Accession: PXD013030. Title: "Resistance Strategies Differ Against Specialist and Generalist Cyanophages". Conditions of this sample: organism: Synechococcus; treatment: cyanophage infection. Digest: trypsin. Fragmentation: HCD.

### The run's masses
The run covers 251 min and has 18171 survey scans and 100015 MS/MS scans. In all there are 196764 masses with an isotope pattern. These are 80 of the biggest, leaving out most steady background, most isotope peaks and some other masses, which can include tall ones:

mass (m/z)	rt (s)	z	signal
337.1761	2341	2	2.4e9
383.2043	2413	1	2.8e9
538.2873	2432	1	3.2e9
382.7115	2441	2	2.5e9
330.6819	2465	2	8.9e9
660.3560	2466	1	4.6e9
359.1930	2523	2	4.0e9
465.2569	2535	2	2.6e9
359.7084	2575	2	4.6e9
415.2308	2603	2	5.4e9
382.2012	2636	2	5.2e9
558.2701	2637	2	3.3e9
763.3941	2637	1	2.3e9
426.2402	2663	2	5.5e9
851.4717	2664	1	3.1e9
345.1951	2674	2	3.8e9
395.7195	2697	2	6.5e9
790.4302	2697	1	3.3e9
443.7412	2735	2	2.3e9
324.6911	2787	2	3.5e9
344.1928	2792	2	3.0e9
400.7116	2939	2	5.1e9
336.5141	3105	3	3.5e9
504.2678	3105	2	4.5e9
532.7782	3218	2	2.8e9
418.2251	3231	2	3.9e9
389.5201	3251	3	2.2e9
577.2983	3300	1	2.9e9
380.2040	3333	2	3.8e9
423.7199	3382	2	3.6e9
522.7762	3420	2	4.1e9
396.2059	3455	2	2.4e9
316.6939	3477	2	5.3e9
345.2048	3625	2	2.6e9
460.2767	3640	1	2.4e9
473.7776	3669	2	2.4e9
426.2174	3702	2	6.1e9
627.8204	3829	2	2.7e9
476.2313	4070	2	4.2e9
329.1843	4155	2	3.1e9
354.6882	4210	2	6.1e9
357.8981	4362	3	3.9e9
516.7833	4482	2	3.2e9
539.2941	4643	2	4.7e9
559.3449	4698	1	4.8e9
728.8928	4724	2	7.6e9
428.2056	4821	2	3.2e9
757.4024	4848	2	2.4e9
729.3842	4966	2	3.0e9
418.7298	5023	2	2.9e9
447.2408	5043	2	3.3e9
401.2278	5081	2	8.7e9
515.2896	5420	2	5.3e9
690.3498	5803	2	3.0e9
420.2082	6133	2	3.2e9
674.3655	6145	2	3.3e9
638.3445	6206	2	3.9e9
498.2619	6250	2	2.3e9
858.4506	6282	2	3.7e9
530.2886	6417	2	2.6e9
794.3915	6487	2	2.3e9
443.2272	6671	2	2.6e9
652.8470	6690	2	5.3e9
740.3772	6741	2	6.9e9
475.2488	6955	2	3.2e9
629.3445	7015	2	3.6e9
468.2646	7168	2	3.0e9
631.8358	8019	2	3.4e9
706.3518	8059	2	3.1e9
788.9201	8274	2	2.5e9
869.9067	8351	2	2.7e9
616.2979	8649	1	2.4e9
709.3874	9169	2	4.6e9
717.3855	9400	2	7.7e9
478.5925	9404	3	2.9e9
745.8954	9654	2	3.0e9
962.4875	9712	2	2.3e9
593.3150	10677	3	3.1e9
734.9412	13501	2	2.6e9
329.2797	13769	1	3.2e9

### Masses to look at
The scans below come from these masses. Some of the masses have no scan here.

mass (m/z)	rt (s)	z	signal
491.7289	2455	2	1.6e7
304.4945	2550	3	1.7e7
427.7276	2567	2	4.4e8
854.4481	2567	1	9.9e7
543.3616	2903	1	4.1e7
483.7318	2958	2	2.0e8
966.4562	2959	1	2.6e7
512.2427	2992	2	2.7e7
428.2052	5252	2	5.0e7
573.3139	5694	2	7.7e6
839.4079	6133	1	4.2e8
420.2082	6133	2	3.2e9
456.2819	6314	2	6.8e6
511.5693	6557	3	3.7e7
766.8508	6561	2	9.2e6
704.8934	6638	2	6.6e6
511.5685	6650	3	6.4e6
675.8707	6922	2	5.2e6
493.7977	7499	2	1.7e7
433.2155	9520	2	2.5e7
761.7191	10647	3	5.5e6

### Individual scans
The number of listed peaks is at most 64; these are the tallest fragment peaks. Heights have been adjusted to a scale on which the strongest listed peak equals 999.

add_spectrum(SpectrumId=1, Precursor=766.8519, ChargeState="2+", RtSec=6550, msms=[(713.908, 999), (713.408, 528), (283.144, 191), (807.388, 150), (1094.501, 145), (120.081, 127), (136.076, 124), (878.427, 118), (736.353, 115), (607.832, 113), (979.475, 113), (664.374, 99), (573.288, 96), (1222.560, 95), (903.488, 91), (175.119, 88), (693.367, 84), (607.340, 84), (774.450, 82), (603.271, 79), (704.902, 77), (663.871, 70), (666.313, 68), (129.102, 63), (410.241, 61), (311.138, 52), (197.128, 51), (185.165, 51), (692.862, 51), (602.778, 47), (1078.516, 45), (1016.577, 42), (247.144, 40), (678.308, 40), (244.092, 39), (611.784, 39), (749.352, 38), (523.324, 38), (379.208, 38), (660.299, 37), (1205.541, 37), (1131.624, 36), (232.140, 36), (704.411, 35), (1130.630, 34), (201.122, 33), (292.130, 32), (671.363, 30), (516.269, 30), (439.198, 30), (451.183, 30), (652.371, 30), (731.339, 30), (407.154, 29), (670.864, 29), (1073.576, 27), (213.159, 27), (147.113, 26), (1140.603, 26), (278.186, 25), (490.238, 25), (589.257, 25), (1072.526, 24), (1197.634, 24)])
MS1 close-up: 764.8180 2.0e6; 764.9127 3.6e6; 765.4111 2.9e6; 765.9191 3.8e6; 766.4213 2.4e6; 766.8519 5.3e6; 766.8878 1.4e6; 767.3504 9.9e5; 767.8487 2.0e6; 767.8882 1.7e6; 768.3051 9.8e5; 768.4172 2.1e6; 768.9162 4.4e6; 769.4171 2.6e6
Fragment annotation:
175.12,y(1) +R
232.14,y(2) +G
379.21,y(3) +F
516.27,y(4) +H
573.29,y(5) +G
736.35,y(6) +Y
807.39,y(7) +A
878.43,y(8) +A
979.48,y(9) +T
490.24,y(9) 2+
1094.50,y(10) +D
1222.56,y(11) +Q
611.78,y(11) 2+
311.14,b(2) +FY
439.20,b(3) +Q
1205.54,y(11)-NH3
602.78,y(11)-H2O 2+
603.27,y(11)-NH3 2+
283.14,a(2)
292.13,internal-AYG
407.15,internal-YQD
120.08,immonium F
136.08,immonium Y
First choice: FYQDTAAYGHFGR (almost certain)

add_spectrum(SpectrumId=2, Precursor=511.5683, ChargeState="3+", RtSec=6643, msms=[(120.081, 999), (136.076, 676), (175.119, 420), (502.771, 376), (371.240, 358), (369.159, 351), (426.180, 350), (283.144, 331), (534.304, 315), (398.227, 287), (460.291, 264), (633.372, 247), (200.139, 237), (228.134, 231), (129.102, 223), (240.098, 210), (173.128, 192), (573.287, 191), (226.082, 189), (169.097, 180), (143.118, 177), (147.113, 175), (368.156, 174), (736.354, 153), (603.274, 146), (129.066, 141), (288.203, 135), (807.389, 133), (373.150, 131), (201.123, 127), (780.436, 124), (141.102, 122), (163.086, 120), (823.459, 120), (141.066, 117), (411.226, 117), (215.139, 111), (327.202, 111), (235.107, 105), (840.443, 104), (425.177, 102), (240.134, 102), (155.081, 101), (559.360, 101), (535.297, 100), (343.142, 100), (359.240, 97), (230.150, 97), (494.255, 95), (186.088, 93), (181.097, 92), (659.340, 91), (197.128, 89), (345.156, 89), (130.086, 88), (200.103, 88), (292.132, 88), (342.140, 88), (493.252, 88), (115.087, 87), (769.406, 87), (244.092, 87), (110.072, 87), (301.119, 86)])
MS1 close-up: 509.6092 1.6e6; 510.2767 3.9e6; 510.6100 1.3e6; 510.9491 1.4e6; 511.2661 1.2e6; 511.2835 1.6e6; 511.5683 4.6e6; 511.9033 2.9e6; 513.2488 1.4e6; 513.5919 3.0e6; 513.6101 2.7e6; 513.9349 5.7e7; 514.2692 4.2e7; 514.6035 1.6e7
Same neutral mass as scan 1, at another charge, but 2 min later. The peaks in common include scan 1's y(1), y(5), y(6) and y(7).
Fragment annotation:
175.12,y(1) +R
573.29,y(5)
736.35,y(6) +Y
807.39,y(7) +A
603.27,y(11)-NH3 2+
283.14,a(2)
292.13,internal-AYG
110.07,immonium H
120.08,immonium F
136.08,immonium Y
First choice: FYQDTAAYGHFGR (highly likely)

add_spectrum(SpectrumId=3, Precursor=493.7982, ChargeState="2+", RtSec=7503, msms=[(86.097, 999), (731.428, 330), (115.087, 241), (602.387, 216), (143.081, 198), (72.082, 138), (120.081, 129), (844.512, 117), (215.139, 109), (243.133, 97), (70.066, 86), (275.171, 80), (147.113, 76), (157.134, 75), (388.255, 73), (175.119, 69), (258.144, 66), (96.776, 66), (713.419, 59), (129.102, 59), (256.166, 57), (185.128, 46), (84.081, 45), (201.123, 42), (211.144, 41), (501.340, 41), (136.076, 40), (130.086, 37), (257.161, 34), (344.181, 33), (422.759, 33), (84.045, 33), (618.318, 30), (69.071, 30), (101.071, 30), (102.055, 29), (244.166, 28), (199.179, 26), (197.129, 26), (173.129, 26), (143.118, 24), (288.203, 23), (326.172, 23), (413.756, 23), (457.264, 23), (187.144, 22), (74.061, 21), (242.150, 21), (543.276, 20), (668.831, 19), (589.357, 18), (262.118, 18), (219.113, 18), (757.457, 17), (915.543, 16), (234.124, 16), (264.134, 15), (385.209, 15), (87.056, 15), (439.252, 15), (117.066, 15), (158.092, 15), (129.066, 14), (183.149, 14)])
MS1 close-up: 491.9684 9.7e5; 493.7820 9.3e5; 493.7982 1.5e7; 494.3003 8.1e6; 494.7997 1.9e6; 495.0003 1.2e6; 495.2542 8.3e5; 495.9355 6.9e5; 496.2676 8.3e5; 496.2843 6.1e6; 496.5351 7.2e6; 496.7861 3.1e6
Fragment annotation:
147.11,y(1) +K
275.17,y(2) +Q
388.26,y(3) +L
501.34,y(4) +L
602.39,y(5) +T
731.43,y(6) +E
844.51,y(7) +I
422.76,y(7) 2+
915.54,y(8) +A
143.08,b(2) +AA
256.17,b(3) +I
385.21,b(4) +E
129.10,y(1)-H2O
130.09,y(1)-NH3
257.16,y(2)-H2O
258.14,y(2)-NH3
713.42,y(6)-H2O
413.76,y(7)-H2O 2+
115.09,a(2)
157.13,internal-AI-CO
185.13,internal-AI
187.14,internal-TL-CO
197.13,internal-TL-H2O
215.14,internal-TL
242.15,internal-LQ
243.13,internal-IE
326.17,internal-IET-H2O
344.18,internal-IET
457.26,internal-IETL
74.06,immonium T
84.05,immonium E-H2O
84.08,immonium K-NH3
86.10,immonium L/I
101.07,immonium Q
102.06,immonium E
First choice: AAIETLLQK (almost certain)

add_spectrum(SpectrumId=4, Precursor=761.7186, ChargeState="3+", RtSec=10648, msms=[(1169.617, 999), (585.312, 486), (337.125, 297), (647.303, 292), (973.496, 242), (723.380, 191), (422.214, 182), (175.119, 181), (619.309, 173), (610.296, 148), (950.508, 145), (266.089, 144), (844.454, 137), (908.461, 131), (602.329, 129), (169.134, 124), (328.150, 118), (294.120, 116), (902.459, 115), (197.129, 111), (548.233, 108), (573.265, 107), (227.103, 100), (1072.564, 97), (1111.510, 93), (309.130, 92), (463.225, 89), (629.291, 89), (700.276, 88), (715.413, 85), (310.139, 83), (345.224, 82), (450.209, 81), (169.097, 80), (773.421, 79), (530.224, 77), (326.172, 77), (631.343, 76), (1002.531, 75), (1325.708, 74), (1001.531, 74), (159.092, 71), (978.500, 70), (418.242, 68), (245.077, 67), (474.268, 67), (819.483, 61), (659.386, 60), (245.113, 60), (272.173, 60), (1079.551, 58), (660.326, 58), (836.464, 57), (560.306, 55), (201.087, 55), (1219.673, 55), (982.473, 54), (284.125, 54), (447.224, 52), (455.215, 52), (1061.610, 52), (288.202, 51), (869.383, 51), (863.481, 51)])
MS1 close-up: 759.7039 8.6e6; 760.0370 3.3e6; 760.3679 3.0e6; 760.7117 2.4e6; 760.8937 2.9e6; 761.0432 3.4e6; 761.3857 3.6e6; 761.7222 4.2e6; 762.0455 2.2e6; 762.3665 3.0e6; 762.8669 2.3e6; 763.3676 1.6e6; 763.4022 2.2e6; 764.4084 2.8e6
Fragment annotation:
175.12,y(1) +R
288.20,y(2) +L
660.33,y(5) +NEE
773.42,y(6) +L
902.46,y(7) +E
1001.53,y(8) +V
1072.56,y(9) +A
1169.62,y(10) +P
585.31,y(10) 2+
869.38,b(7)
982.47,b(8) +L
1111.51,b(9) +E
1002.53,y(8) isotope
First choice: LHDC[+57.0215]LETLEPAVELNEELR with an M+3 precursor (almost certain)

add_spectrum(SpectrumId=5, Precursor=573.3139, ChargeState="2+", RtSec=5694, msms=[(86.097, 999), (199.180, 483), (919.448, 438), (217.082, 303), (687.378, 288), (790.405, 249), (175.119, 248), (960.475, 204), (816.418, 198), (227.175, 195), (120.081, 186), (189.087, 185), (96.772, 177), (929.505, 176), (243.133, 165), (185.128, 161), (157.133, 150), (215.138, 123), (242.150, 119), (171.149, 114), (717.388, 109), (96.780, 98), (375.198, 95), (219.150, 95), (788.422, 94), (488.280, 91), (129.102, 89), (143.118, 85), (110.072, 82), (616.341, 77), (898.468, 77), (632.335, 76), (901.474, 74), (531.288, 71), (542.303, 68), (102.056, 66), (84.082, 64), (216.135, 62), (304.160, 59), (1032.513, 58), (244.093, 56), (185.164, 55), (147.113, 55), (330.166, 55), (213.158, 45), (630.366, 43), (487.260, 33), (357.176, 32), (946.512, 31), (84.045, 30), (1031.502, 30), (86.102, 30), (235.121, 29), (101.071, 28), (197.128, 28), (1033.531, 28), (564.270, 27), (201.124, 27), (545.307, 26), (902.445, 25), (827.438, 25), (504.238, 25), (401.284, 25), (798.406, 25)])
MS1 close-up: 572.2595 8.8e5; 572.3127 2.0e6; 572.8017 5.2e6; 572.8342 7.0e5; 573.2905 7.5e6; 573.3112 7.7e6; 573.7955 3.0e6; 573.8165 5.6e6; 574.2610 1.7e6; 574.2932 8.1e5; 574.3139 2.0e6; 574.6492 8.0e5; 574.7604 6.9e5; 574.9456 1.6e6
Fragment annotation:
175.12,y(1) +R
304.16,y(2) +E
545.31,y(4) +QL
632.34,y(5) +S
790.41,y(7) +GT
919.45,y(8) +E
227.18,b(2) +LL
199.18,a(2)
84.05,immonium E-H2O
86.10,immonium L/I
101.07,immonium Q
102.06,immonium E
First choice: LLEGTSQLER (almost certain)

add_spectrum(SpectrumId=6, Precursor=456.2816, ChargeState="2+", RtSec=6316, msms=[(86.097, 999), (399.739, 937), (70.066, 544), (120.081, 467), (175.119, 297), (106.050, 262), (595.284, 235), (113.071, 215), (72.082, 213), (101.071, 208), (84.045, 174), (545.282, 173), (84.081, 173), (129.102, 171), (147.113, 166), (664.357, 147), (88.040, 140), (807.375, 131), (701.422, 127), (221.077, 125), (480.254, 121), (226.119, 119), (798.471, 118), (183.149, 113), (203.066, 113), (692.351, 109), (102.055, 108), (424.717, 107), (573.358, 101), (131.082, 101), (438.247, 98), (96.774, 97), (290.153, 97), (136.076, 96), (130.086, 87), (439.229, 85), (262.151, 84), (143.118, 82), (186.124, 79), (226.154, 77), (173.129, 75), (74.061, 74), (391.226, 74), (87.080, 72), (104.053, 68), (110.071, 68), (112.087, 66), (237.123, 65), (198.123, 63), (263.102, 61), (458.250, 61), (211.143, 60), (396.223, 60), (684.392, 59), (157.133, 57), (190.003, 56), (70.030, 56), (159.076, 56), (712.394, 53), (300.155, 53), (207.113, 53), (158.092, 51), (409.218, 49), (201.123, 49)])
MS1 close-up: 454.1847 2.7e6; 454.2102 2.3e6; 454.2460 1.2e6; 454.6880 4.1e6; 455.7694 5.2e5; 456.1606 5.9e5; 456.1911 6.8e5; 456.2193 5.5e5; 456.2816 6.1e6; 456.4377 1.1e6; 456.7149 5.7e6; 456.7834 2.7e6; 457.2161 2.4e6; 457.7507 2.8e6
Fragment annotation:
147.11,y(1) +K
573.36,y(5)
701.42,y(6) +Q
798.47,y(7) +P
399.74,y(7) 2+
211.14,b(2) +LP
129.10,y(1)-H2O
130.09,y(1)-NH3
684.39,y(6)-NH3
391.23,y(7)-NH3 2+
183.15,a(2)
70.07,immonium P
84.05,immonium E-H2O
84.08,immonium K-NH3
86.10,immonium L/I
101.07,immonium Q
102.06,immonium E
First choice: LPQALLEK (highly likely)

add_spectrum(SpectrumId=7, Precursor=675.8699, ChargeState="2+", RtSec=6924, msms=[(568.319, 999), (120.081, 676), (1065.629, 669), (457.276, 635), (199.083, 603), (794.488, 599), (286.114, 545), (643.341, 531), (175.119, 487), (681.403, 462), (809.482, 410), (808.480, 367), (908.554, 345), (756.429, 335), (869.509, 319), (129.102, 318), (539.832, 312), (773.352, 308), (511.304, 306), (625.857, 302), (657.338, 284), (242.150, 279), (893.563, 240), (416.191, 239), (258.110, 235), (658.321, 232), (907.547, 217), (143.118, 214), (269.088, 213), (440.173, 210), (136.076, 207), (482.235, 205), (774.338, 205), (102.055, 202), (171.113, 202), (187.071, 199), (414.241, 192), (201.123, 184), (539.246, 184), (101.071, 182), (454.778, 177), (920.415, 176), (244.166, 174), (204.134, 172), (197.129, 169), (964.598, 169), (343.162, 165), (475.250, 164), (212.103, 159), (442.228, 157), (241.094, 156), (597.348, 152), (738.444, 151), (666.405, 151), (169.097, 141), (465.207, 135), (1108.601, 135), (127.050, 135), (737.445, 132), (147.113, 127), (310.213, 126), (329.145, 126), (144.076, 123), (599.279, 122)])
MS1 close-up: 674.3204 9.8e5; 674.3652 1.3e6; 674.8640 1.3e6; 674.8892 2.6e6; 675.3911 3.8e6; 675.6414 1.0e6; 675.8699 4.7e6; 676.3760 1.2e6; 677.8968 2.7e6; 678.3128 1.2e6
Fragment annotation:
147.11,y(1) +K
204.13,y(2) +G
457.28,y(5) +PGV
643.34,y(7) +GE
756.43,y(8) +I
869.51,y(9) +L
1065.63,y(11) +PV
286.11,b(2) +[+57.0215]-NN
482.24,b(4) +PV
129.10,y(1)-H2O
269.09,b(2)-NH3
465.21,b(4)-NH3
144.08,a(1)
310.21,internal-PVL
102.06,immonium E
First choice: [+57.0215]-NNPVLIGEPGVGK (about even)

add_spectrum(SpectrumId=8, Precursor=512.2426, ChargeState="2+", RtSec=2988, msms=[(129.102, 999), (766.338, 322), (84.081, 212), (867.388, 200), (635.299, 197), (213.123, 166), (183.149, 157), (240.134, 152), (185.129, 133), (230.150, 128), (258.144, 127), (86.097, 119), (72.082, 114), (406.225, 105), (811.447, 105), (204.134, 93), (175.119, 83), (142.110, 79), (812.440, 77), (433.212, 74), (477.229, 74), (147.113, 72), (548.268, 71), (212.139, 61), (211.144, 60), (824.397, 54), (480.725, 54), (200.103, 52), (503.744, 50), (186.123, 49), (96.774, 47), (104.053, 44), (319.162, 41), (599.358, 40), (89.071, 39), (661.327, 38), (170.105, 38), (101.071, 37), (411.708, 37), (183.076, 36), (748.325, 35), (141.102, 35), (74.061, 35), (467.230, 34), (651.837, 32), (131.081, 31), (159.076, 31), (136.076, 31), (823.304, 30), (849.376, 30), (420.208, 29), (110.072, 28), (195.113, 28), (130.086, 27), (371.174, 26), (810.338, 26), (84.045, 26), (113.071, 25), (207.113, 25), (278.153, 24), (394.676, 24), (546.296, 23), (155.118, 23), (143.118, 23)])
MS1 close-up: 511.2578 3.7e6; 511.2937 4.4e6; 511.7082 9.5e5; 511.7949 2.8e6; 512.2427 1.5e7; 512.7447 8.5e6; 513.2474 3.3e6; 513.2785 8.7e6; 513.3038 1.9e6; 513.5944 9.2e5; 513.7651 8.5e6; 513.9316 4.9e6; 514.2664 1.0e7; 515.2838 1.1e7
Fragment annotation:
147.11,y(1) +K
204.13,y(2) +G
319.16,y(3) +D
420.21,y(4) +T
477.23,y(5) +G
548.27,y(6) +A
635.30,y(7) +S
766.34,y(8) +M
867.39,y(9) +T
258.14,b(2) +[+57.0215]-VT
130.09,y(1)-NH3
186.12,y(2)-H2O
748.33,y(8)-H2O
849.38,y(9)-H2O
240.13,b(2)-H2O
371.17,b(3)-H2O
129.10,a(1)
230.15,a(2)
131.08,internal-SA-CO
159.08,internal-SA
72.08,immonium V
74.06,immonium T
84.08,immonium K-NH3
104.05,immonium M
First choice: [+57.0215]-VTMSAGTDGK (more likely than not)

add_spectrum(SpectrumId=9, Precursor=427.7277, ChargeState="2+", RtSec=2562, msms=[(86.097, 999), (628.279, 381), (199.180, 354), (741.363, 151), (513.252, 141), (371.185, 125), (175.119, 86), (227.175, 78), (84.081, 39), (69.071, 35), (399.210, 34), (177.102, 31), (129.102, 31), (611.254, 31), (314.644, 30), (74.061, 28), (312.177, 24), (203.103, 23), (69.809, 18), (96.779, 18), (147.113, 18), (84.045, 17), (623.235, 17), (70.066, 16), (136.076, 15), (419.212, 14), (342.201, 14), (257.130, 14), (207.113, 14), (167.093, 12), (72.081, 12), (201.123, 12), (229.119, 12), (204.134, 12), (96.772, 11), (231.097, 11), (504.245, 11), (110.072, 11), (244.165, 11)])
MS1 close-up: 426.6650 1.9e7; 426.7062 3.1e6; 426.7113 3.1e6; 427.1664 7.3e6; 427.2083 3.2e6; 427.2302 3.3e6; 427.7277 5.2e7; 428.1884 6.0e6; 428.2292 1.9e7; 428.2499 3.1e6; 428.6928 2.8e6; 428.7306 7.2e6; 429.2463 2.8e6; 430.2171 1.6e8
Fragment annotation:
175.12,y(1) +R
312.18,y(2) +H
399.21,y(3) +S
513.25,y(4) +N
257.13,y(4) 2+
628.28,y(5) +D
314.64,y(5) 2+
741.36,y(6) +L
371.19,y(6) 2+
227.18,b(2) +IL
342.20,b(3) +D
611.25,y(5)-NH3
199.18,a(2)
419.21,precursor-NH3 2+
201.12,internal-LD-CO
229.12,internal-LD
86.10,immonium L/I
110.07,immonium H
First choice: ILDNSHR (almost certain)

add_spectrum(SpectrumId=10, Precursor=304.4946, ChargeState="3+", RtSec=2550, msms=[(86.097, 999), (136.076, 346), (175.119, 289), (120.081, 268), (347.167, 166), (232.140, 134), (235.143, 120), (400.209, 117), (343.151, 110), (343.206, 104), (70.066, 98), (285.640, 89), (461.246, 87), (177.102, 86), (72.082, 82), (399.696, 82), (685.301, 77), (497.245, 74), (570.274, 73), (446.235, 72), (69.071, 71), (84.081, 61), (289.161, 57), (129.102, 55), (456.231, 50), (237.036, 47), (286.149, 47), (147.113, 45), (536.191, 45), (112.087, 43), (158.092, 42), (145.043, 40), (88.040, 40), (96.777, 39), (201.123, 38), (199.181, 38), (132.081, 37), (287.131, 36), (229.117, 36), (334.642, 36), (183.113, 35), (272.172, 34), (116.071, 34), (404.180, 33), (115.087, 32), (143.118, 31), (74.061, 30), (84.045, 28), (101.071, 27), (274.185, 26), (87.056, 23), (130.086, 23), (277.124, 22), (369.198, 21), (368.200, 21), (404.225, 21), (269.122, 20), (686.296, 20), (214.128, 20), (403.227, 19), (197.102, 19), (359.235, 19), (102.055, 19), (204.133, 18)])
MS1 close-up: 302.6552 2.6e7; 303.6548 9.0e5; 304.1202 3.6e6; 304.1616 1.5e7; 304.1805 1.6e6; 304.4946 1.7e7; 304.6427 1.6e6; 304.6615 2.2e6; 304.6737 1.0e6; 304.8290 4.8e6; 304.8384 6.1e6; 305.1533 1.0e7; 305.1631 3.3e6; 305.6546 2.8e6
Compared with scan 9, this peptide measures about 57.02 Da heavier. The peaks in common include scan 9's y(1). Moved by the same mass, divided by the ion's charge: that scan's y(2) to 369.20, y(3) to 456.23, y(4) to 570.27, y(4) 2+ to 285.64, y(5) to 685.30.
Fragment annotation:
175.12,y(1) +R
369.20,y(2) +H[+57.0215]
456.23,y(3) +S
570.27,y(4) +N
285.64,y(4) 2+
685.30,y(5) +D
343.15,y(5) 2+
399.70,y(6) 2+ +L
158.09,y(1)-NH3
277.12,y(4)-NH3 2+
334.64,y(5)-NH3 2+
199.18,a(2)
86.10,immonium L/I
87.06,immonium N
88.04,immonium D
112.09,immonium R-NH3
First choice: ILDNSH[+57.0215]R (more likely than not)

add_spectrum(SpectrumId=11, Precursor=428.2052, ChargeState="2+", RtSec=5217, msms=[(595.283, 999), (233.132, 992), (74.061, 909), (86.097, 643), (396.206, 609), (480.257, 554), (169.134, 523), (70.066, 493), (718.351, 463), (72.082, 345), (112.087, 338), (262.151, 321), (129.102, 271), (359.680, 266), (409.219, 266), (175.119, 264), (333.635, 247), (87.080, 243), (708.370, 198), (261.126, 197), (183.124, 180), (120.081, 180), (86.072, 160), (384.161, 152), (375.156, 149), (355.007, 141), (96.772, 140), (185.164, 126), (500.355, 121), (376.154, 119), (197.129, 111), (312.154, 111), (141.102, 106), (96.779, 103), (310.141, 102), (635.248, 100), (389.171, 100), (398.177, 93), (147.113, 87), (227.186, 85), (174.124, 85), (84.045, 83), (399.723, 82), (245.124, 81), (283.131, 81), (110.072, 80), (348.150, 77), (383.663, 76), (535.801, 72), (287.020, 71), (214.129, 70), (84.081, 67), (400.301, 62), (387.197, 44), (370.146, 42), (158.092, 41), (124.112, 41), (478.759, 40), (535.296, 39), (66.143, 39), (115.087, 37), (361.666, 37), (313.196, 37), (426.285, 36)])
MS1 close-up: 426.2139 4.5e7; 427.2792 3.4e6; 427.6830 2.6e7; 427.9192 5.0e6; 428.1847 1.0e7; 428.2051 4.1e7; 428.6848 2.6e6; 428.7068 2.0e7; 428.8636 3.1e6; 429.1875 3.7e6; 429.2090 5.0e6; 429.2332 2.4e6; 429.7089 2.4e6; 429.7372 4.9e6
Fragment annotation:
175.12,y(1) +R
262.15,y(2) +S
409.22,y(3) +F
480.26,y(4) +A
595.28,y(5) +D
708.37,y(6) +L
261.13,b(2) +M[+15.9949]L
376.15,b(3) +D
158.09,y(1)-NH3
245.12,y(2)-NH3
197.13,b(2)-CH4SO
312.15,b(3)-CH4SO
233.13,a(2)
396.21,precursor-CH4SO 2+
86.10,immonium L/I
112.09,immonium R-NH3
120.08,immonium F
First choice: M[+15.9949]LDAFSR (almost certain)

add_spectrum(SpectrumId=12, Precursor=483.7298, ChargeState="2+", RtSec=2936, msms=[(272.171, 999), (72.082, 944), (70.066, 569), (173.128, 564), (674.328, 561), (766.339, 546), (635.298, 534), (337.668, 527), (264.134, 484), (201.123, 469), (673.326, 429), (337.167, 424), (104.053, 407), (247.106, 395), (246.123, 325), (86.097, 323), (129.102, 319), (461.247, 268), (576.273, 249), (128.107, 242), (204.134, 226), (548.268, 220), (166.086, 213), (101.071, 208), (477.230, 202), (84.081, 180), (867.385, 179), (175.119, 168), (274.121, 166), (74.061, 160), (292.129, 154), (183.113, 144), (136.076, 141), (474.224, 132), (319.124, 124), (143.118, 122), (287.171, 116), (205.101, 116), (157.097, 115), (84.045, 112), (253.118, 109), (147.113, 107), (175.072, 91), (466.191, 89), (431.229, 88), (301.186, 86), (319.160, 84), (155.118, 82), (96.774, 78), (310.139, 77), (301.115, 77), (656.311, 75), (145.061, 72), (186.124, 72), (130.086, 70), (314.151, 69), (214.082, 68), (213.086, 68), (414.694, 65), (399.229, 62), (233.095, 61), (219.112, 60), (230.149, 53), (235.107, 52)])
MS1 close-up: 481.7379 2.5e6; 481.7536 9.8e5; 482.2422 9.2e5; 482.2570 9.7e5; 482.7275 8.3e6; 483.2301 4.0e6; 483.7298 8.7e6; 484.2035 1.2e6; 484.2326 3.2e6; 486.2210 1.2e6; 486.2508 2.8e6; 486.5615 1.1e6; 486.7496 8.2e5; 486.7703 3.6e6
Fragment annotation:
147.11,y(1) +K
204.13,y(2) +G
319.16,y(3) +D
477.23,y(5) +GT
548.27,y(6) +A
635.30,y(7) +S
766.34,y(8) +M
867.39,y(9) +T
201.12,b(2) +VT
129.10,y(1)-H2O
130.09,y(1)-NH3
186.12,y(2)-H2O
183.11,b(2)-H2O
314.15,b(3)-H2O
173.13,a(2)
72.08,immonium V
74.06,immonium T
84.08,immonium K-NH3
104.05,immonium M
First choice: VTMSAGTDGK (almost certain)

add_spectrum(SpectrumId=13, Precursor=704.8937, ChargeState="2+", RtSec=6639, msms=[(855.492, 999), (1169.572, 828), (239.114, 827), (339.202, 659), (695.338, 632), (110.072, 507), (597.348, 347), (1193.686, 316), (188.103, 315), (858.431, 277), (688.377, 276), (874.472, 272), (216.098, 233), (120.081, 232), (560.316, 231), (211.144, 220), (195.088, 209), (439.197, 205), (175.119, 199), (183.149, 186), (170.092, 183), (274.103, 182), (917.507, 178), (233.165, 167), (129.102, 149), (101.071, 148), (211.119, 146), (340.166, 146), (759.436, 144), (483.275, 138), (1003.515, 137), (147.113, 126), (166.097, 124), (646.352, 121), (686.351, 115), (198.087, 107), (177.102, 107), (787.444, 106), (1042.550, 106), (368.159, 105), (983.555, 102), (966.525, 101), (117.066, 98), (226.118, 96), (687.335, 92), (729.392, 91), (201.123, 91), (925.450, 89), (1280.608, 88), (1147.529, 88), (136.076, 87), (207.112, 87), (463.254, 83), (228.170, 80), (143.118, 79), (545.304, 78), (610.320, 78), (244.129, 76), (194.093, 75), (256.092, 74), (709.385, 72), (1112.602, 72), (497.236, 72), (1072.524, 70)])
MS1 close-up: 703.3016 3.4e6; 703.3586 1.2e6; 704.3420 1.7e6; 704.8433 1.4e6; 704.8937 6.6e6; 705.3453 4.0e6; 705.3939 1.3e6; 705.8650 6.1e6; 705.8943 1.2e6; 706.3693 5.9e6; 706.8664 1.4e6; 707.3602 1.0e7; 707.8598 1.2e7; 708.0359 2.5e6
Fragment annotation:
147.11,y(1) +K
855.49,y(8)
983.56,y(9) +Q
1193.69,y(11) +PL
597.35,y(11) 2+
216.10,b(2) +[+57.0215]-SA
129.10,y(1)-H2O
228.17,y(2)-H2O
966.53,y(9)-NH3
483.28,y(9)-H2O 2+
198.09,b(2)-H2O
117.07,a(1)
188.10,a(2)
339.20,internal-PLQ
497.24,internal-PGENV
610.32,internal-PGENVI
101.07,immonium Q
First choice: [+57.0215]-SAPLQPGENVIVK (less likely)

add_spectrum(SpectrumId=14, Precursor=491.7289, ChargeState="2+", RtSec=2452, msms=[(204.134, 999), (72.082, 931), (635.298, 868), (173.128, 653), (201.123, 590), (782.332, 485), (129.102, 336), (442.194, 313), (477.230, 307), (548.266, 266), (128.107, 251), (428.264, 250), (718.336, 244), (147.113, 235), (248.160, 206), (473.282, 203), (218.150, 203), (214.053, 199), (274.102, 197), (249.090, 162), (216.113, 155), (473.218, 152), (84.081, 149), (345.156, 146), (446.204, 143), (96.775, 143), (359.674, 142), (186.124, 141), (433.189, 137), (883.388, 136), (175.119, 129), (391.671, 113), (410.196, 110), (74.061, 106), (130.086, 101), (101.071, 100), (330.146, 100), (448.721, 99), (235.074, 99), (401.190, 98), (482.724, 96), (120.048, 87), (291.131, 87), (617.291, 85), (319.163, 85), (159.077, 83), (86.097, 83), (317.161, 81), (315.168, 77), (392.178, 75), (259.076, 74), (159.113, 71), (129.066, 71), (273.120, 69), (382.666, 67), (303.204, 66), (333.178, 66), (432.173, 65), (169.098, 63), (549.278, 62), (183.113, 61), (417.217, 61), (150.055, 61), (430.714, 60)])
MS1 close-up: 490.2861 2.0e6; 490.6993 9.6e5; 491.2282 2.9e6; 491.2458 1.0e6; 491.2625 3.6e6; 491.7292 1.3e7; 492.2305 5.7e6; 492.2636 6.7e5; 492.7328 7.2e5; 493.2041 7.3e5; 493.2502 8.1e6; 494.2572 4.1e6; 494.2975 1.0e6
Against scan 12, this peptide measures about 16.00 Da heavier. The peaks in common include that scan's b(2), y(1), y(2), y(3), y(5), y(6) and y(7). Moved by the same mass: scan 12's y(8) to 782.33, y(9) to 883.39.
Fragment annotation:
147.11,y(1) +K
204.13,y(2) +G
319.16,y(3) +D
477.23,y(5) +GT
548.27,y(6) +A
635.30,y(7) +S
782.33,y(8) +M[+15.9949]
391.67,y(8) 2+
883.39,y(9) +T
442.19,y(9) 2+
201.12,b(2) +VT
129.10,y(1)-H2O
130.09,y(1)-NH3
186.12,y(2)-H2O
617.29,y(7)-H2O
718.34,y(8)-CH4SO
359.67,y(8)-CH4SO 2+
382.67,y(8)-H2O 2+
410.20,y(9)-CH4SO 2+
433.19,y(9)-H2O 2+
183.11,b(2)-H2O
330.15,b(3)-H2O
173.13,a(2)
482.72,precursor-H2O 2+
101.07,internal-AG-CO
129.07,internal-AG
159.08,internal-SA
235.07,internal-M[+15.9949]S
249.09,internal-TM[+15.9949]
274.10,internal-GTD
72.08,immonium V
74.06,immonium T
84.08,immonium K-NH3
First choice: VTM[+15.9949]SAGTDGK (almost certain)

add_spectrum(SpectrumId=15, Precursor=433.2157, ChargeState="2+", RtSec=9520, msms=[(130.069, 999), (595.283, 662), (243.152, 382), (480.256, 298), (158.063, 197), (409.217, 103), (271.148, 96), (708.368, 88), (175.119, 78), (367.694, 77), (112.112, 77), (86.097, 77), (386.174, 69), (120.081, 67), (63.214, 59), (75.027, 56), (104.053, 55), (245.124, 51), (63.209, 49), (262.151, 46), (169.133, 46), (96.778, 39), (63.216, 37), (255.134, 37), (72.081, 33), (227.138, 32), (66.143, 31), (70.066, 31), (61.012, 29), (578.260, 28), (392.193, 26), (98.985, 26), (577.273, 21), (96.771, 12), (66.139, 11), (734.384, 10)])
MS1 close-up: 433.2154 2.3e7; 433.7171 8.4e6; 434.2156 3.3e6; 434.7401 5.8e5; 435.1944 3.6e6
Relative to scan 11, the neutral mass is about 10.02 Da heavier. Recurring here: scan 11's y(1), y(2), y(3), y(4), y(5) and y(6). Shifted by that mass: scan 11's b(2) to 271.15, b(3) to 386.17.
Fragment annotation:
175.12,y(1) +R
262.15,y(2) +S
409.22,y(3) +F
480.26,y(4) +A
595.28,y(5) +D
708.37,y(6) +L
158.06,b(1) +[+26.0157]-M
271.15,b(2) +L
386.17,b(3) +D
245.12,y(2)-NH3
392.19,y(3)-NH3
577.27,y(5)-H2O
578.26,y(5)-NH3
130.07,a(1)
243.15,a(2)
86.10,immonium L/I
104.05,immonium M
120.08,immonium F
First choice: [+26.0157]-MLDAFSR (highly likely)

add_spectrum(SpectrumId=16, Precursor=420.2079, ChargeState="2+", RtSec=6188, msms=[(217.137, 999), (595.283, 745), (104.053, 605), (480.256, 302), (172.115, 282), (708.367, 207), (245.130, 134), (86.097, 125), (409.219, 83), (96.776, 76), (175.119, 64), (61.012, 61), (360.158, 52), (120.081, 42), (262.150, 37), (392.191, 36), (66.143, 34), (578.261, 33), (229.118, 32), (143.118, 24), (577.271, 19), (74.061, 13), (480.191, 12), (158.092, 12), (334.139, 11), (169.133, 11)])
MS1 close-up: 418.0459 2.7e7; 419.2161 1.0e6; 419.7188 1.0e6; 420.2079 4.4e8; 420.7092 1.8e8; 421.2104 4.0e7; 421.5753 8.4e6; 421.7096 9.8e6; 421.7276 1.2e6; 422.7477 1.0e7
Compared with scan 11, this peptide measures about 15.99 Da lighter. The peaks in common include scan 11's y(1), y(2), y(3), y(4), y(5) and y(6). Moved by the same mass: that scan's b(2) to 245.13, b(3) to 360.16.
Fragment annotation:
175.12,y(1) +R
262.15,y(2) +S
409.22,y(3) +F
480.26,y(4) +A
595.28,y(5) +D
708.37,y(6) +L
245.13,b(2) +ML
360.16,b(3) +D
578.26,b(5) +AF
158.09,y(1)-NH3
392.19,y(3)-NH3
577.27,y(5)-H2O
217.14,a(2)
229.12,internal-LD
334.14,internal-DAF
86.10,immonium L/I
104.05,immonium M
120.08,immonium F
First choice: MLDAFSR (almost certain)

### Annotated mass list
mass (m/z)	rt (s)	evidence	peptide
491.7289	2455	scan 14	VTM[+15.9949]SAGTDGK
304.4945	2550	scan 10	ILDNSH[+57.0215]R (uncertain)
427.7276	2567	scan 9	ILDNSHR
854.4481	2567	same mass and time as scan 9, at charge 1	ILDNSHR
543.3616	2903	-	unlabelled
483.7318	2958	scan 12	VTMSAGTDGK
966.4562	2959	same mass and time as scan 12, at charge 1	VTMSAGTDGK
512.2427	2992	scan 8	[+57.0215]-VTMSAGTDGK (uncertain)
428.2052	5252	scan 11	M[+15.9949]LDAFSR
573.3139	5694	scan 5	LLEGTSQLER
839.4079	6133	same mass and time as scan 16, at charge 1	MLDAFSR
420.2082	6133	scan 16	MLDAFSR
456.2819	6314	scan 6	LPQALLEK
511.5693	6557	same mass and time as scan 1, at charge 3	FYQDTAAYGHFGR
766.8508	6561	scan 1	FYQDTAAYGHFGR
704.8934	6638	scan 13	[+57.0215]-SAPLQPGENVIVK (only a guess)
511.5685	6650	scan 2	FYQDTAAYGHFGR
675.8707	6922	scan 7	[+57.0215]-NNPVLIGEPGVGK (uncertain)
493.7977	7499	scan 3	AAIETLLQK
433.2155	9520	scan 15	[+26.0157]-MLDAFSR
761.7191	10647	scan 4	LHDC[+57.0215]LETLEPAVELNEELR with an M+3 precursor